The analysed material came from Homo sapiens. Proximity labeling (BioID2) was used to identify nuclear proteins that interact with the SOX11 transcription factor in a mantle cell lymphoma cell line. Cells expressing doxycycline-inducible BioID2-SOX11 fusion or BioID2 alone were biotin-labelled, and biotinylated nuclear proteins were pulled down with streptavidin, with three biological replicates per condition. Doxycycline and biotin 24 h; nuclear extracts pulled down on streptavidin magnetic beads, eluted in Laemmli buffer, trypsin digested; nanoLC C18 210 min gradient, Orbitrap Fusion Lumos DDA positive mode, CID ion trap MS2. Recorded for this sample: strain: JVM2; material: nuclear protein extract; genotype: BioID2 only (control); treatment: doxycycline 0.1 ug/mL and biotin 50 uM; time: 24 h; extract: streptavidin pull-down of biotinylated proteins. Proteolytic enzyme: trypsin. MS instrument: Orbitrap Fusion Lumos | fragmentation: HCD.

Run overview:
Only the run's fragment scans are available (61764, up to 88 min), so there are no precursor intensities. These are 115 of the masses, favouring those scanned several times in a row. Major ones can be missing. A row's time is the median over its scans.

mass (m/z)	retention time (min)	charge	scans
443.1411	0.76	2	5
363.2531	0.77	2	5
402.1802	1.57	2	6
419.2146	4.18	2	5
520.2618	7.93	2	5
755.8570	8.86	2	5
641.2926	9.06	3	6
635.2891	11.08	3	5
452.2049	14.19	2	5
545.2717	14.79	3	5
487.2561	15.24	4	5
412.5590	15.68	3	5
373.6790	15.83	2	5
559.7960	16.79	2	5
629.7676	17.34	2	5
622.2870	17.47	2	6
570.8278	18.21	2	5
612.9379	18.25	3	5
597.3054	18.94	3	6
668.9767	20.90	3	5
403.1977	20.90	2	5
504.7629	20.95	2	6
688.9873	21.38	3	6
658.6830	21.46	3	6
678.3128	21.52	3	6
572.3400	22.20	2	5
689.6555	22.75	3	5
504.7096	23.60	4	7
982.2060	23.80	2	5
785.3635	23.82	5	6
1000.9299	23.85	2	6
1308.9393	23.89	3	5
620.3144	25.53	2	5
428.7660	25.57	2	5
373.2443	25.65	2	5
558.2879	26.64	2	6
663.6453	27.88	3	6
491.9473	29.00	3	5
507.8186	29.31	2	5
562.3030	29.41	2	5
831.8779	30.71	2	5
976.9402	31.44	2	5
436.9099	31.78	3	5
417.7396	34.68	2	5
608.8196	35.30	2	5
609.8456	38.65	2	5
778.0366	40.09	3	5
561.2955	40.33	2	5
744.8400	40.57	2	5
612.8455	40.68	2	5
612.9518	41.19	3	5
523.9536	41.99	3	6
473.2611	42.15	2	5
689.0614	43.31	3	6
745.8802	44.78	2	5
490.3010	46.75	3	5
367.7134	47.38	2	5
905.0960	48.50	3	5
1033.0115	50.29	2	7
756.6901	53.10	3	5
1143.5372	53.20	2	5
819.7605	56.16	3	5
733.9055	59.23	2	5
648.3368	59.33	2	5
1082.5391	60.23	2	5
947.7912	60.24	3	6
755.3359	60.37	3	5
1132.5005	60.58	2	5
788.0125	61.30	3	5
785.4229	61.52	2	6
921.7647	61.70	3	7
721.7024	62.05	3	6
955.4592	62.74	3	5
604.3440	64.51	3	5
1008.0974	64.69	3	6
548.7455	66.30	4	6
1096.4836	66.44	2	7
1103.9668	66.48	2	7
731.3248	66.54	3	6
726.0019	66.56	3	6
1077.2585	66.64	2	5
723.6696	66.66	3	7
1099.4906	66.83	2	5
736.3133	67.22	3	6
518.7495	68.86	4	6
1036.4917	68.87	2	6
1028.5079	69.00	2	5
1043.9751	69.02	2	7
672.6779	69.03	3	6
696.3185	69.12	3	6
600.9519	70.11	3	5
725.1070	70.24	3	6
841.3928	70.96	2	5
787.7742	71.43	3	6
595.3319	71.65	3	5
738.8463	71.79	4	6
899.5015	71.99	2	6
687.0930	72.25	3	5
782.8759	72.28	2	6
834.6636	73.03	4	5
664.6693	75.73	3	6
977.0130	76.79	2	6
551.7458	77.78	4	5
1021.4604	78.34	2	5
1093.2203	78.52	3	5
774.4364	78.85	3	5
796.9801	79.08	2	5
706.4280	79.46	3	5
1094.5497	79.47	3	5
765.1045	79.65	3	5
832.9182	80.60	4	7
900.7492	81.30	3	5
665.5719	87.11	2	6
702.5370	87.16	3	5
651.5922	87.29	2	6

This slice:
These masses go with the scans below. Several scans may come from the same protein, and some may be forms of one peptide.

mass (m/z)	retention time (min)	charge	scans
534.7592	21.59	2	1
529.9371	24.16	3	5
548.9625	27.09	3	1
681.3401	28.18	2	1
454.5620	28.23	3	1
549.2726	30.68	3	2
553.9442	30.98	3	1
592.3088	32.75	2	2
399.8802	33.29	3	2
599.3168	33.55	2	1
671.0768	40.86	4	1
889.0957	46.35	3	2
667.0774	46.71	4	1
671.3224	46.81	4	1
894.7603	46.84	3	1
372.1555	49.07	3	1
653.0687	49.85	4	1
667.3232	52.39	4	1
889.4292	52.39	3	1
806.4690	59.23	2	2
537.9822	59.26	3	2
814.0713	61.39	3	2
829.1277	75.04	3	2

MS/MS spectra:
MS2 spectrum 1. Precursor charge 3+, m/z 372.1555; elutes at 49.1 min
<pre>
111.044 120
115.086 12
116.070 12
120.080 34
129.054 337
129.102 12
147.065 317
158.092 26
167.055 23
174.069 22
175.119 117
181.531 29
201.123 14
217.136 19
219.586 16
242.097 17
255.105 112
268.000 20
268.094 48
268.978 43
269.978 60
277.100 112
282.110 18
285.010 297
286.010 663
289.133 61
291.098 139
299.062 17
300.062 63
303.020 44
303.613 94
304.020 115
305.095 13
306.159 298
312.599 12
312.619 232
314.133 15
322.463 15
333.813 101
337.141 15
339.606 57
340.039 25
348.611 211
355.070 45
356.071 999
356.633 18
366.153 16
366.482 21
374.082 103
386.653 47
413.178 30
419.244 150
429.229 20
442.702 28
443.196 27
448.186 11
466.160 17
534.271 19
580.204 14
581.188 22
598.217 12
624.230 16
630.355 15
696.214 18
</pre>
Annotated peaks:
175.119: y1
306.159: y2
419.244: y3
534.271: y4
386.653: y6++
443.196: y7++
333.813: y8+++
581.188: b5
696.214: b6
158.092: y1-NH3
289.133: y2-NH3
366.153: prec-H2O+++
366.482: prec-NH3+++
Putative peptide: DNLAEDIMR with a calcium ion in place of two protons (+37.947 Da); the site is not settled
Conf.: 40%

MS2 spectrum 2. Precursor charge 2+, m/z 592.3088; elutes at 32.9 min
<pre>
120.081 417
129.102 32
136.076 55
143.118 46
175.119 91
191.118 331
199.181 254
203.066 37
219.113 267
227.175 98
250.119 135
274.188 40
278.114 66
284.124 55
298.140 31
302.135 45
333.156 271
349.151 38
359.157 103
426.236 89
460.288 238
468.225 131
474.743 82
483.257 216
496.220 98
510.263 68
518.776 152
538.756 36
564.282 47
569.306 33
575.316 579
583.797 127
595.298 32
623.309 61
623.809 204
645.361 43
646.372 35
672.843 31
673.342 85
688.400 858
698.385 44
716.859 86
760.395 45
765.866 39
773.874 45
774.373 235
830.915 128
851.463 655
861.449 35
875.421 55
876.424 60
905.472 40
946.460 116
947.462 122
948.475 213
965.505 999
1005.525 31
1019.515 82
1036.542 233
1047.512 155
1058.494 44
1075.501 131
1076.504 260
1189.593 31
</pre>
Annotated peaks:
175.119: y1
274.188: y2
460.288: y3
575.316: y4
688.400: y5
851.463: y6
426.236: y6++
965.505: y7
483.257: y7++
1036.542: y8
518.776: y8++
219.113: b2
333.156: b3
496.220: b4
948.475: y7-NH3
474.743: y7-NH3++
1019.515: y8-NH3
510.263: y8-NH3++
191.118: a2
468.225: a4
583.797: prec-NH3++
250.119: int NY-CO
278.114: int NY
302.135: int DK(cm)
349.151: int ANY
120.081: imm F
136.076: imm Y
Putative peptide: FANYIDK(cm)VR
Conf.: 75%

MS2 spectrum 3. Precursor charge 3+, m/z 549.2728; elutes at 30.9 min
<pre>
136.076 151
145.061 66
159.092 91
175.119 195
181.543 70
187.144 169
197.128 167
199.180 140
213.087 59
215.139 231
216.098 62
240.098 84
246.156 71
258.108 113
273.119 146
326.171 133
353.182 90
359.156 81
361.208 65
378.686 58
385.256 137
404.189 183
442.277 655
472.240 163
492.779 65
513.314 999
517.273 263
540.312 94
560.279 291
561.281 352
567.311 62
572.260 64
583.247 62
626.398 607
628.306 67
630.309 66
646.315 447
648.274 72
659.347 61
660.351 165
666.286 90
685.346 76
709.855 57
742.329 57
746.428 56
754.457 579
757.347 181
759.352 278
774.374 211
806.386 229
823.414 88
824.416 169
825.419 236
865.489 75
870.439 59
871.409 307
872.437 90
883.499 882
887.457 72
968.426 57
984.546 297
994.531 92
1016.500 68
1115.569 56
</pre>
Annotated peaks:
175.119: y1
404.189: y3
517.273: y4
646.315: y5
774.374: y6
887.457: y7
1016.500: y8
1115.569: y9
216.098: b2
630.309: b5
759.352: b6
872.437: b7
273.119: y2-NH3
628.306: y5-H2O
757.347: y6-NH3
378.686: y6-H2O++
870.439: y7-NH3
742.329: b6-NH3
Putative peptide: TNEK(cm)VELQELNDR
Conf.: 75%

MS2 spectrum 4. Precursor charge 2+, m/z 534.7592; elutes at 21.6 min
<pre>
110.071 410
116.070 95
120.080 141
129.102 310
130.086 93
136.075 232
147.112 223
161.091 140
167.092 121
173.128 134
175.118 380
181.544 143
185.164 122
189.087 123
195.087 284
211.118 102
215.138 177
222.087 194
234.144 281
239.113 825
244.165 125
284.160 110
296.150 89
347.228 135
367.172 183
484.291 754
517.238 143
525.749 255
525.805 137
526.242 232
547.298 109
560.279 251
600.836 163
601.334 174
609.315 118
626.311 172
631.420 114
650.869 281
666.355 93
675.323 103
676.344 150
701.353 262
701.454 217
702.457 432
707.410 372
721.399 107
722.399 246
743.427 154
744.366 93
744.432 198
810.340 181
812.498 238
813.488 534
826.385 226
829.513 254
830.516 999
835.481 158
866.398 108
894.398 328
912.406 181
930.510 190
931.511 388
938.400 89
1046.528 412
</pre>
Annotated peaks:
175.118: y1
547.298: y4
676.344: y5
894.398: b7
810.340: y6-NH3
938.400: y7-NH3
525.749: prec-H2O++
526.242: prec-NH3++
Putative peptide: LQEEMLQR and a sodium ion in place of a proton (+21.982 Da), position not fixed by the fragments
Conf.: 35%

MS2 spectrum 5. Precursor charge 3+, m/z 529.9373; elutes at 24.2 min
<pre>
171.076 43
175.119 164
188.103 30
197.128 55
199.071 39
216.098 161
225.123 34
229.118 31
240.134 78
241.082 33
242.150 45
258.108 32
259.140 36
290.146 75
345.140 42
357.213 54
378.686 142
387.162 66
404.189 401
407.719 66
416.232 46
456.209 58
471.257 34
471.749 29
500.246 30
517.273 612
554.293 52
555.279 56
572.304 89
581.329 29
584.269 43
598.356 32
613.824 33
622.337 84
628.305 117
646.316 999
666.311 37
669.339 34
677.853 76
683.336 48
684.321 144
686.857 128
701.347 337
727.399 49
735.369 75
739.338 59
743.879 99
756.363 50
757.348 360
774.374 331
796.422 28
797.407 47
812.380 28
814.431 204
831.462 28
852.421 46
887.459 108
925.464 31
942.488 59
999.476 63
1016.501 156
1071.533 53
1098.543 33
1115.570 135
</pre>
Annotated peaks:
175.119: y1
290.146: y2
404.189: y3
517.273: y4
259.140: y4++
646.316: y5
774.374: y6
887.459: y7
1016.501: y8
1115.570: y9
622.337: y10++
686.857: y11++
743.879: y12++
216.098: b2
345.140: b3
572.304: b5
701.347: b6
814.431: b7
407.719: b7++
942.488: b8
471.749: b8++
1071.533: b9
387.162: y3-NH3
500.246: y4-NH3
628.305: y5-H2O
756.363: y6-H2O
757.348: y6-NH3
378.686: y6-H2O++
999.476: y8-NH3
1098.543: y9-NH3
613.824: y10-NH3++
677.853: y11-H2O++
735.369: y12-NH3++
199.071: b2-NH3
456.209: b4-NH3
554.293: b5-H2O
555.279: b5-NH3
683.336: b6-H2O
684.321: b6-NH3
796.422: b7-H2O
797.407: b7-NH3
925.464: b8-NH3
188.103: a2
229.118: int VE
242.150: int LQ
258.108: int QE
357.213: int EKV
471.257: int NEKV
Putative peptide: TNEKVELQELNDR
Conf.: 99%

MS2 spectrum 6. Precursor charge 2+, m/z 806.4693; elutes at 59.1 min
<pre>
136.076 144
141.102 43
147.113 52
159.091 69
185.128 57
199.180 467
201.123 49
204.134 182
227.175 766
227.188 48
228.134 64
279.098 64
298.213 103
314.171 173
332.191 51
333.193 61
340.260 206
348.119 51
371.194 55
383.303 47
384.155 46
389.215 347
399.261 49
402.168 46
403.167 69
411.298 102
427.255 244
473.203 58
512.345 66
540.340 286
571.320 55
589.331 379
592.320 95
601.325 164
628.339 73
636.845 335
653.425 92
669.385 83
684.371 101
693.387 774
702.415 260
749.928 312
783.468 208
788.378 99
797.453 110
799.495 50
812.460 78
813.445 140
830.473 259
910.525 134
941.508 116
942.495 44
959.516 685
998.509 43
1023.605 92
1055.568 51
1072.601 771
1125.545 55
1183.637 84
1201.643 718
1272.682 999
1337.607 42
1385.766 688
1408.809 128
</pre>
Annotated peaks:
147.113: y1
204.134: y2
332.191: y3
389.215: y4
589.331: y5
702.415: y6
830.473: y7
959.516: y8
1072.601: y9
1201.643: y10
601.325: y10++
1272.682: y11
636.845: y11++
1385.766: y12
693.387: y12++
749.928: y13++
227.175: b2
340.260: b3
411.298: b4
540.340: b5
653.425: b6
910.525: b8
1023.605: b9
1408.809: b12
813.445: y7-NH3
941.508: y8-H2O
942.495: y8-NH3
1055.568: y9-NH3
1183.637: y10-H2O
592.320: y10-H2O++
199.180: a2
383.303: a4
512.345: a5
185.128: int LA
298.213: int LLA
314.171: int LAE
371.194: int LEQ
427.255: int LLAE
Putative peptide: ILLAELEQLK(lac)GQGK
Conf.: 40%

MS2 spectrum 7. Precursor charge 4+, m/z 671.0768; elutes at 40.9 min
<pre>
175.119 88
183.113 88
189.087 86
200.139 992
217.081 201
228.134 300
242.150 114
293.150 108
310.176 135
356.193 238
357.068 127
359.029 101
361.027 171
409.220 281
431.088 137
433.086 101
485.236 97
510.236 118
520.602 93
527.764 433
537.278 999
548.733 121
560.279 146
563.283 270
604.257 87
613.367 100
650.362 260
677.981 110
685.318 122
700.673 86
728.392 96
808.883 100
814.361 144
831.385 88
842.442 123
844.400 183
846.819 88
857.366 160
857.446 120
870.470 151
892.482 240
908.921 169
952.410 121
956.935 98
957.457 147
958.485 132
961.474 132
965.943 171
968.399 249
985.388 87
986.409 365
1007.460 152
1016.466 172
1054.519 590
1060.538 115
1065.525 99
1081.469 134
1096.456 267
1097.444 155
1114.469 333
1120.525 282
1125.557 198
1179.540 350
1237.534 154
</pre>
Annotated peaks:
175.119: y1
409.220: y3
537.278: y4
650.362: y5
1065.525: y9
808.883: b12++
844.400: b13++
908.921: b14++
965.943: b15++
1016.466: b16++
677.981: b16+++
956.935: b15-H2O++
1007.460: b16-H2O++
Putative peptide: EK(cam)LQEEM(ox)LQREEAENTLQSFR
Conf.: 25%

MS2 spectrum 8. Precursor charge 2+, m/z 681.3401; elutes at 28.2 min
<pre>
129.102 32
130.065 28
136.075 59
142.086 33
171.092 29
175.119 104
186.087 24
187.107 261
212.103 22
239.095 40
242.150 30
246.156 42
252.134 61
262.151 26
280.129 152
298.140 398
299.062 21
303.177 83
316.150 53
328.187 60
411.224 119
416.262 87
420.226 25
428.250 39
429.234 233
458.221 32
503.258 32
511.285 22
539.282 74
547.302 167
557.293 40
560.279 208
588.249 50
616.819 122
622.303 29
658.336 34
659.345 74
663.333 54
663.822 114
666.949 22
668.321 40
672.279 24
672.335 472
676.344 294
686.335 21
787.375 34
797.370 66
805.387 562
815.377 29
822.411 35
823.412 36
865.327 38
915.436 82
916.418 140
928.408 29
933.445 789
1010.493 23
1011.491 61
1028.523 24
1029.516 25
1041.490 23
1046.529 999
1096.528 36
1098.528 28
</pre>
Annotated peaks:
175.119: y1
303.177: y2
416.262: y3
547.302: y4
676.344: y5
805.387: y6
933.445: y7
1046.529: y8
616.819: y9++
316.150: b2
429.234: b3
557.293: b4
686.335: b5
815.377: b6
658.336: y5-H2O
787.375: y6-H2O
915.436: y7-H2O
916.418: y7-NH3
458.221: y7-H2O++
1028.523: y8-H2O
298.140: b2-H2O
411.224: b3-H2O
539.282: b4-H2O
668.321: b5-H2O
797.370: b6-H2O
928.408: b7-H2O
1041.490: b8-H2O
672.335: prec-H2O++
242.150: int LQ
428.250: int K(cm)LQ
Putative peptide: EK(cm)LQEEMLQR
Conf.: 75%

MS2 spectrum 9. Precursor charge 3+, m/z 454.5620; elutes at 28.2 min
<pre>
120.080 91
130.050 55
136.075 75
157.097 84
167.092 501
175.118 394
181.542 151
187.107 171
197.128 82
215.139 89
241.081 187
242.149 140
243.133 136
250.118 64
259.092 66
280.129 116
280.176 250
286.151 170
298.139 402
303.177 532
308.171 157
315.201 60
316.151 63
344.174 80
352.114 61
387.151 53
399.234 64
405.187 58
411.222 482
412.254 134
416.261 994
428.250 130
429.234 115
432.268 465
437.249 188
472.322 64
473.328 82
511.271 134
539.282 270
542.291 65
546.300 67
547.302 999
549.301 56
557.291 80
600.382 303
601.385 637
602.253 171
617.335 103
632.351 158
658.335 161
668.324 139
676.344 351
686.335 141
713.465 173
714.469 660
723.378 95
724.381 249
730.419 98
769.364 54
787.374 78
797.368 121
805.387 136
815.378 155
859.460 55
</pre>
Annotated peaks:
175.118: y1
303.177: y2
416.261: y3
547.302: y4
676.344: y5
805.387: y6
316.151: b2
429.234: b3
557.291: b4
686.335: b5
815.378: b6
286.151: y2-NH3
399.234: y3-NH3
658.335: y5-H2O
787.374: y6-H2O
298.139: b2-H2O
411.222: b3-H2O
539.282: b4-H2O
668.324: b5-H2O
797.368: b6-H2O
241.081: int EE-H2O
242.149: int LQ
259.092: int EE
387.151: int QEE
428.250: int K(cm)LQ
Putative peptide: EK(cm)LQEEMLQR
Conf.: 75%

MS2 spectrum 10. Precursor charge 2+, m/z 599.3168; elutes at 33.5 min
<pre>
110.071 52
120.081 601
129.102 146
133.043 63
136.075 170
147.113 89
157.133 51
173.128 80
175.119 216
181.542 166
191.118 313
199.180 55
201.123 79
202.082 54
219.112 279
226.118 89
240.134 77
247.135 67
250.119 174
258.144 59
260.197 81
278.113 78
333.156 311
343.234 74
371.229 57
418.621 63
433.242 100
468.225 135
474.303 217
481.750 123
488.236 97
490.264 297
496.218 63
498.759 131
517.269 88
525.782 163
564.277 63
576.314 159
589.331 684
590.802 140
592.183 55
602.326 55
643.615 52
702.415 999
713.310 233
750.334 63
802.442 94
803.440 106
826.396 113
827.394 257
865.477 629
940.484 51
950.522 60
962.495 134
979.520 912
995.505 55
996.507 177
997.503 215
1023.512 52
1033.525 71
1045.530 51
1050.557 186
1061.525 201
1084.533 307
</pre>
Annotated peaks:
175.119: y1
474.303: y3
589.331: y4
702.415: y5
865.477: y6
433.242: y6++
979.520: y7
490.264: y7++
1050.557: y8
525.782: y8++
219.112: b2
333.156: b3
496.218: b4
1023.512: b8
962.495: y7-NH3
481.750: y7-NH3++
1033.525: y8-NH3
517.269: y8-NH3++
191.118: a2
468.225: a4
590.802: prec-NH3++
250.119: int NY-CO
278.113: int NY
120.081: imm F
136.075: imm Y
Putative peptide: FANYIDK(lac)VR
Conf.: 30%

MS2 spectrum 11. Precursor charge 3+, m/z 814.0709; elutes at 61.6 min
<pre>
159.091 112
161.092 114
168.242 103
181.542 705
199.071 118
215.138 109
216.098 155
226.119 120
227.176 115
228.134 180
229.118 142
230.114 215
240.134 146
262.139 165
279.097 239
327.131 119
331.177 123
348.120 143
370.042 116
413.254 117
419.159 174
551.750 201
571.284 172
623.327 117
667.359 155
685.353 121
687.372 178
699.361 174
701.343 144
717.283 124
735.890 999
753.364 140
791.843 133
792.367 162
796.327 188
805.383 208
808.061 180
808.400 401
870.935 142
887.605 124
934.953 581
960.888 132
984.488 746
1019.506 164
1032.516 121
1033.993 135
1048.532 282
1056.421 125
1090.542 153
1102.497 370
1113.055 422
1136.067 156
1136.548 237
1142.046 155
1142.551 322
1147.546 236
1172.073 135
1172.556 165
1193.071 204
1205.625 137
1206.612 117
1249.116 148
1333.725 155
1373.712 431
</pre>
Annotated peaks:
262.139: y2
571.284: y9++
934.953: y15++
984.488: y16++
1048.532: y17++
699.361: y17+++
1113.055: y18++
216.098: b2
701.343: b6
1147.546: b19++
805.383: y13-NH3++
199.071: b2-NH3
327.131: b3-H2O
808.061: prec-H2O+++
808.400: prec-NH3+++
Putative peptide: TNEKVELQELN(deam)DRFANYIDK
Conf.: 35%
Other contenders: TNEKVELQELNDRFAN(deam)YIDK (30%); TNEKVELQ(deam)ELNDRFANYIDK (15%)
The site of the modification is ambiguous.

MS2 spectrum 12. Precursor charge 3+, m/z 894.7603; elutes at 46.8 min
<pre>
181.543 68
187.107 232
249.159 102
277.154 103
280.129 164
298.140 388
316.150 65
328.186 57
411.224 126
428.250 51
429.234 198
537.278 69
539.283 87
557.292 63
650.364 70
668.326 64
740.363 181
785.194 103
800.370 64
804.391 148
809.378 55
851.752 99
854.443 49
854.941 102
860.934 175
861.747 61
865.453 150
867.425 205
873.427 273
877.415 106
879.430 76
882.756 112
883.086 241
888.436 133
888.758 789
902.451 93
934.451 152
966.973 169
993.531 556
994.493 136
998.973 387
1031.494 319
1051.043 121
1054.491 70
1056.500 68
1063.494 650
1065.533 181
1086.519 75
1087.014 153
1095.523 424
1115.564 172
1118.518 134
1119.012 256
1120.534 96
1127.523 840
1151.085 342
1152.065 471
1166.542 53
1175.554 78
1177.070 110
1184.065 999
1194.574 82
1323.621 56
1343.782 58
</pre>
Annotated peaks:
537.278: y4
650.364: y5
865.453: y7
994.493: y8
1065.533: y9
1194.574: y10
1323.621: y11
740.363: y12++
804.391: y13++
860.934: y14++
934.451: y15++
998.973: y16++
1063.494: y17++
1127.523: y18++
1184.065: y19++
851.752: y20+++
316.150: b2
429.234: b3
557.292: b4
809.378: b12++
902.451: y15-CH4SO++
966.973: y16-CH4SO++
1031.494: y17-CH4SO++
1054.491: y17-H2O++
1095.523: y18-CH4SO++
1118.518: y18-H2O++
1119.012: y18-NH3++
1152.065: y19-CH4SO++
1175.554: y19-NH3++
298.140: b2-H2O
411.224: b3-H2O
539.283: b4-H2O
668.326: b5-H2O
800.370: b12-H2O++
873.427: prec-CH4SO+++
888.758: prec-H2O+++
428.250: int K(cm)LQ
Putative peptide: EK(cm)LQEEM(ox)LQREEAENTLQSFR
Conf.: 75%

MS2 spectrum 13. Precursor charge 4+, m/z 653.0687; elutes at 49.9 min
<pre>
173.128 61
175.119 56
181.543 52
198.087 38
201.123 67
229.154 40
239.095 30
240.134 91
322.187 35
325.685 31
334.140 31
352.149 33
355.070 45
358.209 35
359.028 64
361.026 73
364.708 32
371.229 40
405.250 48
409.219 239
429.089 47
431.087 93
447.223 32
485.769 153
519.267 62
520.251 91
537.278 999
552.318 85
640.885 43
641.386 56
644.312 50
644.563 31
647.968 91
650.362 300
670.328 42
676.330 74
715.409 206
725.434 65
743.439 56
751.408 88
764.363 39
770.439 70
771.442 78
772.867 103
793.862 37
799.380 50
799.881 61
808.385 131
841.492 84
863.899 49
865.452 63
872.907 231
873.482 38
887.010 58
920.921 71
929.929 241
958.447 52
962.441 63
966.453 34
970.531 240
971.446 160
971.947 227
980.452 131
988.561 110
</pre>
Annotated peaks:
175.119: y1
322.187: y2
409.219: y3
537.278: y4
650.362: y5
325.685: y5++
751.408: y6
865.452: y7
371.229: b3
772.867: b12++
808.385: b13++
872.907: b14++
929.929: b15++
980.452: b16++
519.267: y4-H2O
520.251: y4-NH3
240.134: b2-H2O
799.380: b13-H2O++
863.899: b14-H2O++
920.921: b15-H2O++
971.446: b16-H2O++
971.947: b16-NH3++
799.881: b13-H2O++ 13C
Putative peptide: EKLQEEMLQ(deam)REEAENTLQSFR
Conf.: 50%
Other contenders: EKLQ(deam)EEMLQREEAENTLQSFR (40%)
The site of the modification is ambiguous.

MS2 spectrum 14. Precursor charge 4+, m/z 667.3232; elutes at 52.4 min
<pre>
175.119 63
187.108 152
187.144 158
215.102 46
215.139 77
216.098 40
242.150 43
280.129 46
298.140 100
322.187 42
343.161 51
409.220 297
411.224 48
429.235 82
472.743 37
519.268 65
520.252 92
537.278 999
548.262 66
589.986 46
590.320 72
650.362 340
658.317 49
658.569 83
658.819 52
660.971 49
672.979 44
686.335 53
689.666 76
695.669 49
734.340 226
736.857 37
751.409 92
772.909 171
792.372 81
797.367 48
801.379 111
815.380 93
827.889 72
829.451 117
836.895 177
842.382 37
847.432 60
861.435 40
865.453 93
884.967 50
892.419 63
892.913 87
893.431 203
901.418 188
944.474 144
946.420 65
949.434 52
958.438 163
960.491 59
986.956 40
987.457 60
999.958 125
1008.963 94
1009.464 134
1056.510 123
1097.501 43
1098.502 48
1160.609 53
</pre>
Annotated peaks:
175.119: y1
322.187: y2
409.220: y3
537.278: y4
650.362: y5
751.409: y6
865.453: y7
429.235: b3
686.335: b5
815.380: b6
946.420: b7
736.857: b11++
801.379: b12++
836.895: b13++
901.418: b14++
958.438: b15++
1008.963: b16++
672.979: b16+++
519.268: y4-H2O
520.252: y4-NH3
298.140: b2-H2O
411.224: b3-H2O
797.367: b6-H2O
792.372: b12-H2O++
827.889: b13-H2O++
892.419: b14-H2O++
949.434: b15-H2O++
999.958: b16-H2O++
187.144: int TL-CO
215.139: int TL
216.098: int NT
242.150: int LQ
892.913: b14-H2O++ 13C
1009.464: b16++ 13C
Putative peptide: EK(cm)LQEEMLQREEAENTLQSFR
Conf.: 75%

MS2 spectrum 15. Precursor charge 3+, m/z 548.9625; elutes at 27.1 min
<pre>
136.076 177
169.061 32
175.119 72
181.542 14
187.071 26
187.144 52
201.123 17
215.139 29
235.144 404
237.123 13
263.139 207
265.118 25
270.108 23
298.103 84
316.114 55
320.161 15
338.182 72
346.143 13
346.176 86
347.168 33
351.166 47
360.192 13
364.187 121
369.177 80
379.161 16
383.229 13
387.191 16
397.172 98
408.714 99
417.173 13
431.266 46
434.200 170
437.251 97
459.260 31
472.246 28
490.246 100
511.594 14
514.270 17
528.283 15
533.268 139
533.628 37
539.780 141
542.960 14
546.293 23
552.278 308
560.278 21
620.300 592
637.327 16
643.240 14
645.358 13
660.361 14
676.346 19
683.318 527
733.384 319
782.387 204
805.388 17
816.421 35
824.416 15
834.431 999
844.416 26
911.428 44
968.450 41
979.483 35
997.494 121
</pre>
Annotated peaks:
175.119: y1
676.346: y5
805.388: y6
542.960: prec-H2O+++
Putative peptide: LREK(lac)LQEEMLQR
Conf.: 30%

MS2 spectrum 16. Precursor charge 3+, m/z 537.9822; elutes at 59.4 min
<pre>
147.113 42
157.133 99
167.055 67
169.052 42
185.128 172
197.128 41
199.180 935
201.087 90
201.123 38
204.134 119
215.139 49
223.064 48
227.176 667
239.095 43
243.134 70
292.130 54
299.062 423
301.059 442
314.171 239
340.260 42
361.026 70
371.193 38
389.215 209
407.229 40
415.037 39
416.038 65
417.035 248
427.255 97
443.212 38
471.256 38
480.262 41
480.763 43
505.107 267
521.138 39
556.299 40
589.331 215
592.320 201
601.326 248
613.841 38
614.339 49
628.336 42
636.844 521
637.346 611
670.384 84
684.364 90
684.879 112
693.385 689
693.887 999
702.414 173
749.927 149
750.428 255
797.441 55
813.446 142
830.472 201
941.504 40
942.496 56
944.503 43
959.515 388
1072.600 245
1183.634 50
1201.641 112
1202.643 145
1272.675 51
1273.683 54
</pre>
Annotated peaks: none made
Putative peptide: no confident match

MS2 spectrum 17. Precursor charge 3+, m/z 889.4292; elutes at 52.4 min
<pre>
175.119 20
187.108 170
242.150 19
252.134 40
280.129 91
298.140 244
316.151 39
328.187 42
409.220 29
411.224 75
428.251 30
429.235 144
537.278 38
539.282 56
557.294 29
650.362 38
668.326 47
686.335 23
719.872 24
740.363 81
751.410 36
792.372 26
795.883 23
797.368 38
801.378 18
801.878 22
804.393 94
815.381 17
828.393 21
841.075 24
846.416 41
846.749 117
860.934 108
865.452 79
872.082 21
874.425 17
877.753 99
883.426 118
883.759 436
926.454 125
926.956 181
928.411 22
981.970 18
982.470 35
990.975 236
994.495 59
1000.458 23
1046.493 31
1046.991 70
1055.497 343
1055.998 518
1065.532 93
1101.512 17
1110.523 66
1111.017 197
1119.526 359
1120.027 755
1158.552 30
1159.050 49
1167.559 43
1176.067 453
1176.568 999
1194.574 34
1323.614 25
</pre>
Annotated peaks:
175.119: y1
409.220: y3
537.278: y4
650.362: y5
751.410: y6
865.452: y7
994.495: y8
1065.532: y9
1194.574: y10
1323.614: y11
740.363: y12++
804.393: y13++
860.934: y14++
926.454: y15++
990.975: y16++
1055.497: y17++
1119.526: y18++
1176.067: y19++
846.416: y20+++
316.151: b2
429.235: b3
557.294: b4
686.335: b5
815.381: b6
801.378: b12++
1176.568: y10-H2O
795.883: y13-NH3++
981.970: y16-H2O++
982.470: y16-NH3++
1046.493: y17-H2O++
1046.991: y17-NH3++
1110.523: y18-H2O++
1111.017: y18-NH3++
1167.559: y19-NH3++
298.140: b2-H2O
411.224: b3-H2O
539.282: b4-H2O
668.326: b5-H2O
797.368: b6-H2O
928.411: b7-H2O
792.372: b12-H2O++
1000.458: b16-NH3++
883.426: prec-H2O+++
883.759: prec-NH3+++
242.150: int LQ
428.251: int K(cm)LQ
801.878: b12++ 13C
846.749: y20+++ 13C
926.956: y15++ 13C
1055.998: y17++ 13C
1120.027: y18++ 13C
Putative peptide: EK(cm)LQEEMLQREEAENTLQSFR
Conf.: 75%

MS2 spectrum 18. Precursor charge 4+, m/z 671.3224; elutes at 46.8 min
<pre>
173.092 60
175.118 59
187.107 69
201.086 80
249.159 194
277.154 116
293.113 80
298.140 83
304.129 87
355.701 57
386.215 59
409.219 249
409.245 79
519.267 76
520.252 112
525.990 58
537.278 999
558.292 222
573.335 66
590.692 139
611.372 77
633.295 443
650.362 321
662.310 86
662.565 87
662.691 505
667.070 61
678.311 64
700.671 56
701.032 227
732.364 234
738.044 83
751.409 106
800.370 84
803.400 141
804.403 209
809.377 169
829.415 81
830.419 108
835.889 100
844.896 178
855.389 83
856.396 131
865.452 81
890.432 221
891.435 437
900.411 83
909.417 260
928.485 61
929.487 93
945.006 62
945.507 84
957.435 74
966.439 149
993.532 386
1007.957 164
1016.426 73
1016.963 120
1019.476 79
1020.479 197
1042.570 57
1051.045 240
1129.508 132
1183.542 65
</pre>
Annotated peaks:
175.118: y1
409.219: y3
537.278: y4
650.362: y5
751.409: y6
865.452: y7
662.310: y11++
804.403: y13++
809.377: b12++
844.896: b13++
909.417: b14++
966.439: b15++
1016.963: b16++
678.311: b16+++
519.267: y4-H2O
520.252: y4-NH3
298.140: b2-H2O
800.370: b12-H2O++
835.889: b13-H2O++
900.411: b14-H2O++
957.435: b15-H2O++
1007.957: b16-H2O++
667.070: prec-NH3++++
173.092: int EA-CO
201.086: int EA
Putative peptide: EK(cm)LQEEM(ox)LQREEAENTLQSFR
Conf.: 70%

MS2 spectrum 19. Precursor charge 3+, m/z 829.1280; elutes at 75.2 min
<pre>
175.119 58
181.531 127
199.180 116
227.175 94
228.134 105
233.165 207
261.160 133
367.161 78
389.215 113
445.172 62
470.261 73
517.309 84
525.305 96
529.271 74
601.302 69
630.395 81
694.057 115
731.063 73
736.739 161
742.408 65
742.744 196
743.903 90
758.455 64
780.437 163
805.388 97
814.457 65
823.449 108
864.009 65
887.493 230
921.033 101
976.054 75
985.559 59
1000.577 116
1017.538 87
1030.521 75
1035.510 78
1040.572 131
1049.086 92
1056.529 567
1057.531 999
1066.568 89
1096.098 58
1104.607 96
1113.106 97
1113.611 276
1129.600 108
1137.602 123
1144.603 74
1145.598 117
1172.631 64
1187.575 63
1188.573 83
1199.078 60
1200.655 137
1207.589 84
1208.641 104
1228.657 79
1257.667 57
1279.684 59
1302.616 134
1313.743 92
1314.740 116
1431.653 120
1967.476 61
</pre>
Annotated peaks:
389.215: y4
517.309: y5
630.395: y6
758.455: y7
887.493: y8
1000.577: y9
1200.655: y11
1313.743: y12
1113.106: y19++
742.408: y19+++
261.160: b2
1172.631: b9
1049.086: b17++
976.054: y17-NH3++
1104.607: y19-NH3++
1040.572: b17-NH3++
233.165: a2
823.449: prec-NH3+++
1314.740: y12 13C
Putative peptide: FLEQQNK(cm)ILLAELEQLKGQGK
Conf.: 65%

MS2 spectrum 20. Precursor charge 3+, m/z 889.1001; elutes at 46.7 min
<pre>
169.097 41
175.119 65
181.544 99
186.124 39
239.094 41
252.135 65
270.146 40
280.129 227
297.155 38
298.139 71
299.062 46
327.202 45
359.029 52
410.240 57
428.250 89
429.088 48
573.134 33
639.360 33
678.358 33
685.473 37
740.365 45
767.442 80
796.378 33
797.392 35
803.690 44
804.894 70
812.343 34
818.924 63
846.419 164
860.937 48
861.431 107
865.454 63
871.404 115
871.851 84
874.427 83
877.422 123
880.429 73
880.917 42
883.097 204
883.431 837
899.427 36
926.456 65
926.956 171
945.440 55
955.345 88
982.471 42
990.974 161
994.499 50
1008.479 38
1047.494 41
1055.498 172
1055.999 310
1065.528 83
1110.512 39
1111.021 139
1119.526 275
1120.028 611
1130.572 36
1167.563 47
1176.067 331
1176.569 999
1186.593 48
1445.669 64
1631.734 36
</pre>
Annotated peaks:
175.119: y1
865.454: y7
994.499: y8
1065.528: y9
740.365: y12++
860.937: y14++
926.456: y15++
990.974: y16++
1055.498: y17++
1119.526: y18++
1176.067: y19++
428.250: b3
945.440: b7
1186.593: b9
1008.479: b16++
1176.569: y10-H2O
982.471: y16-NH3++
1110.512: y18-H2O++
1111.021: y18-NH3++
1167.563: y19-NH3++
297.155: b2-H2O
298.139: b2-NH3
410.240: b3-H2O
270.146: b4-NH3++
796.378: b6-H2O
1055.999: b17-H2O++
1120.028: b18-H2O++
883.097: prec-H2O+++
883.431: prec-NH3+++
Putative peptide: EK(cam)LQEEMLQREEAENTLQSFR
Conf.: 60%
Other contenders: E(cam)KLQEEMLQREEAENTLQSFR (5%)
The site of the modification is ambiguous.

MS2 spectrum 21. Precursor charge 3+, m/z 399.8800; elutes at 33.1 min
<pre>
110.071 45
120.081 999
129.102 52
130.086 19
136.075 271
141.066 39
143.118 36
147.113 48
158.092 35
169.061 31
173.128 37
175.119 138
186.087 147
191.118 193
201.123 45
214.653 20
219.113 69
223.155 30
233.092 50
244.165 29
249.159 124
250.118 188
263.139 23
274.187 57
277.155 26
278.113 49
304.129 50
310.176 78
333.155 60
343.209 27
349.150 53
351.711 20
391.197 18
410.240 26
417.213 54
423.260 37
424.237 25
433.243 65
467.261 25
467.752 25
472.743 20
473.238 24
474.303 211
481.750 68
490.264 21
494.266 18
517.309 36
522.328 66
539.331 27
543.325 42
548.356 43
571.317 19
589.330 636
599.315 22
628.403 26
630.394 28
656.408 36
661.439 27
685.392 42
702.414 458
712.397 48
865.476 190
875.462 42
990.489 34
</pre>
Annotated peaks:
175.119: y1
274.187: y2
474.303: y3
589.330: y4
702.414: y5
351.711: y5++
865.476: y6
433.243: y6++
490.264: y7++
219.113: b2
333.155: b3
158.092: y1-NH3
571.317: y4-H2O
685.392: y5-NH3
424.237: y6-H2O++
481.750: y7-NH3++
191.118: a2
599.315: prec++
186.087: int AN
249.159: int YI-CO
250.118: int NY-CO
277.155: int YI
278.113: int NY
349.150: int ANY
391.197: int NYI
120.081: imm F
136.075: imm Y
Putative peptide: FANYIDK(lac)VR
Conf.: 75%

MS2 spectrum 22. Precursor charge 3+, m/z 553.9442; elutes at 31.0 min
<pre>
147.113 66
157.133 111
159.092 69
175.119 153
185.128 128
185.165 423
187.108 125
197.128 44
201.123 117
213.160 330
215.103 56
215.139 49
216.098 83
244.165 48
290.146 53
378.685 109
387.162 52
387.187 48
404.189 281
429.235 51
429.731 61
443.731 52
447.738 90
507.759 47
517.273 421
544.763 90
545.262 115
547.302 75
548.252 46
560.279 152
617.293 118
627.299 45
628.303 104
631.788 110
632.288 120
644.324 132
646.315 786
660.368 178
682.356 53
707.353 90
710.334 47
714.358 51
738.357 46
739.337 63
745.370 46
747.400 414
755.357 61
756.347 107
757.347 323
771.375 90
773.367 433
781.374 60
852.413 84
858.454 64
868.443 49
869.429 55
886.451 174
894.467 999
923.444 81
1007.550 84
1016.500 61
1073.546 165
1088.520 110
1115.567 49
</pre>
Annotated peaks: none made
Putative peptide: no confident match

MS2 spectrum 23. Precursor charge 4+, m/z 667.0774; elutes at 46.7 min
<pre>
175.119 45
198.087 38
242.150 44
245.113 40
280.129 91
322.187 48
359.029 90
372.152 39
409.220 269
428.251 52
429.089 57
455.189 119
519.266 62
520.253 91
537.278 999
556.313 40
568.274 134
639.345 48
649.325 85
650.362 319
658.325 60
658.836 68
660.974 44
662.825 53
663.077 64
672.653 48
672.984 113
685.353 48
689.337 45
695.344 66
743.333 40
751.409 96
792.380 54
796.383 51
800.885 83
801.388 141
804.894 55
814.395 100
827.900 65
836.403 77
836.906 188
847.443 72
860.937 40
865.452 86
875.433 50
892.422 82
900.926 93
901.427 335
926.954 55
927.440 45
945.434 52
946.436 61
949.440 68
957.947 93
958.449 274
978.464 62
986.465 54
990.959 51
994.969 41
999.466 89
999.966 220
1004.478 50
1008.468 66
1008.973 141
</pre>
Annotated peaks:
175.119: y1
322.187: y2
409.220: y3
537.278: y4
650.362: y5
751.409: y6
865.452: y7
860.937: y14++
428.251: b3
556.313: b4
685.353: b5
814.395: b6
945.434: b7
800.885: b12++
836.403: b13++
900.926: b14++
957.947: b15++
1008.468: b16++
672.653: b16+++
519.266: y4-H2O
520.253: y4-NH3
847.443: y7-H2O
796.383: b6-H2O
949.440: b15-NH3++
999.466: b16-H2O++
999.966: b16-NH3++
662.825: prec-NH3++++
242.150: int LQ
663.077: prec-NH3++++ 13C
672.984: b16+++ 13C
801.388: b12++ 13C
946.436: b7 13C
1008.973: b16++ 13C
Putative peptide: EK(cam)LQEEMLQREEAENTLQSFR
Conf.: 35%
Other contenders: (cam)-EKLQEEMLQREEAENTLQSFR (30%); E(cam)KLQEEMLQREEAENTLQSFR (5%)
The site of the modification is ambiguous.

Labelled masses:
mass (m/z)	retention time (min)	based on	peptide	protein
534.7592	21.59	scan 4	LQEEMLQR and a sodium ion in place of a proton (+21.982 Da), position not fixed by the fragments (only a guess)	VIM, if the peptide is right
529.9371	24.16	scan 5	TNEKVELQELNDR	VIM (or a close relative)
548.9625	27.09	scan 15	LREK(lac)LQEEMLQR (only a guess)	VIM, if the peptide is right
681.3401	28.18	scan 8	EK(cm)LQEEMLQR (uncertain)	VIM, if the peptide is right
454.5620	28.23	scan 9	EK(cm)LQEEMLQR (uncertain)	VIM, if the peptide is right
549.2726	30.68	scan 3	TNEK(cm)VELQELNDR (uncertain)	VIM (or a close relative), if the peptide is right
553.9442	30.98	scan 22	unlabelled	-
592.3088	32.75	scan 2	FANYIDK(cm)VR (uncertain)	VIM, if the peptide is right
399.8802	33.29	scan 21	FANYIDK(lac)VR (uncertain)	VIM, if the peptide is right
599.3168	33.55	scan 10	FANYIDK(lac)VR (only a guess)	VIM, if the peptide is right
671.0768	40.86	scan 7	EK(cam)LQEEM(ox)LQREEAENTLQSFR (only a guess)	VIM, if the peptide is right
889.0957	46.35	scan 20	EK(cam)LQEEMLQREEAENTLQSFR (uncertain)	VIM, if the peptide is right
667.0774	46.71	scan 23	EK(cam)LQEEMLQREEAENTLQSFR (only a guess)	VIM, if the peptide is right
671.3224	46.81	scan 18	EK(cm)LQEEM(ox)LQREEAENTLQSFR (uncertain)	VIM, if the peptide is right
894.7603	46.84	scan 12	EK(cm)LQEEM(ox)LQREEAENTLQSFR (uncertain)	VIM, if the peptide is right
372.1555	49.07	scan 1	DNLAEDIMR plus a calcium ion in place of two protons (+37.947 Da), site not determined (only a guess)	VIM, if the peptide is right
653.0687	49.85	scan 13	EKLQEEMLQ(deam)REEAENTLQSFR (site uncertain)	VIM
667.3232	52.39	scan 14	EK(cm)LQEEMLQREEAENTLQSFR (uncertain)	VIM, if the peptide is right
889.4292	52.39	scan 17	EK(cm)LQEEMLQREEAENTLQSFR (uncertain)	VIM, if the peptide is right
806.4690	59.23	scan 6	ILLAELEQLK(lac)GQGK (only a guess)	VIM, if the peptide is right
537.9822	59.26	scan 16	unlabelled	-
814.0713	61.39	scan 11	TNEKVELQELN(deam)DRFANYIDK (site uncertain)	VIM
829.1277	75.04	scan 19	FLEQQNK(cm)ILLAELEQLKGQGK (uncertain)	VIM, if the peptide is right

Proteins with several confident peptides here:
- Scans 5, 11 and 13: 3 peptides of Vimentin (VIM, P08670). These scans cover residues 101-120 and 187-207 of its 466 residues. 1 of the peptides could also come from a close relative. Scans 1, 2, 3, 4, 6, 7, 8, 9, 10, 12, 14, 15, 17, 18, 19, 20, 21 and 23 may belong here too.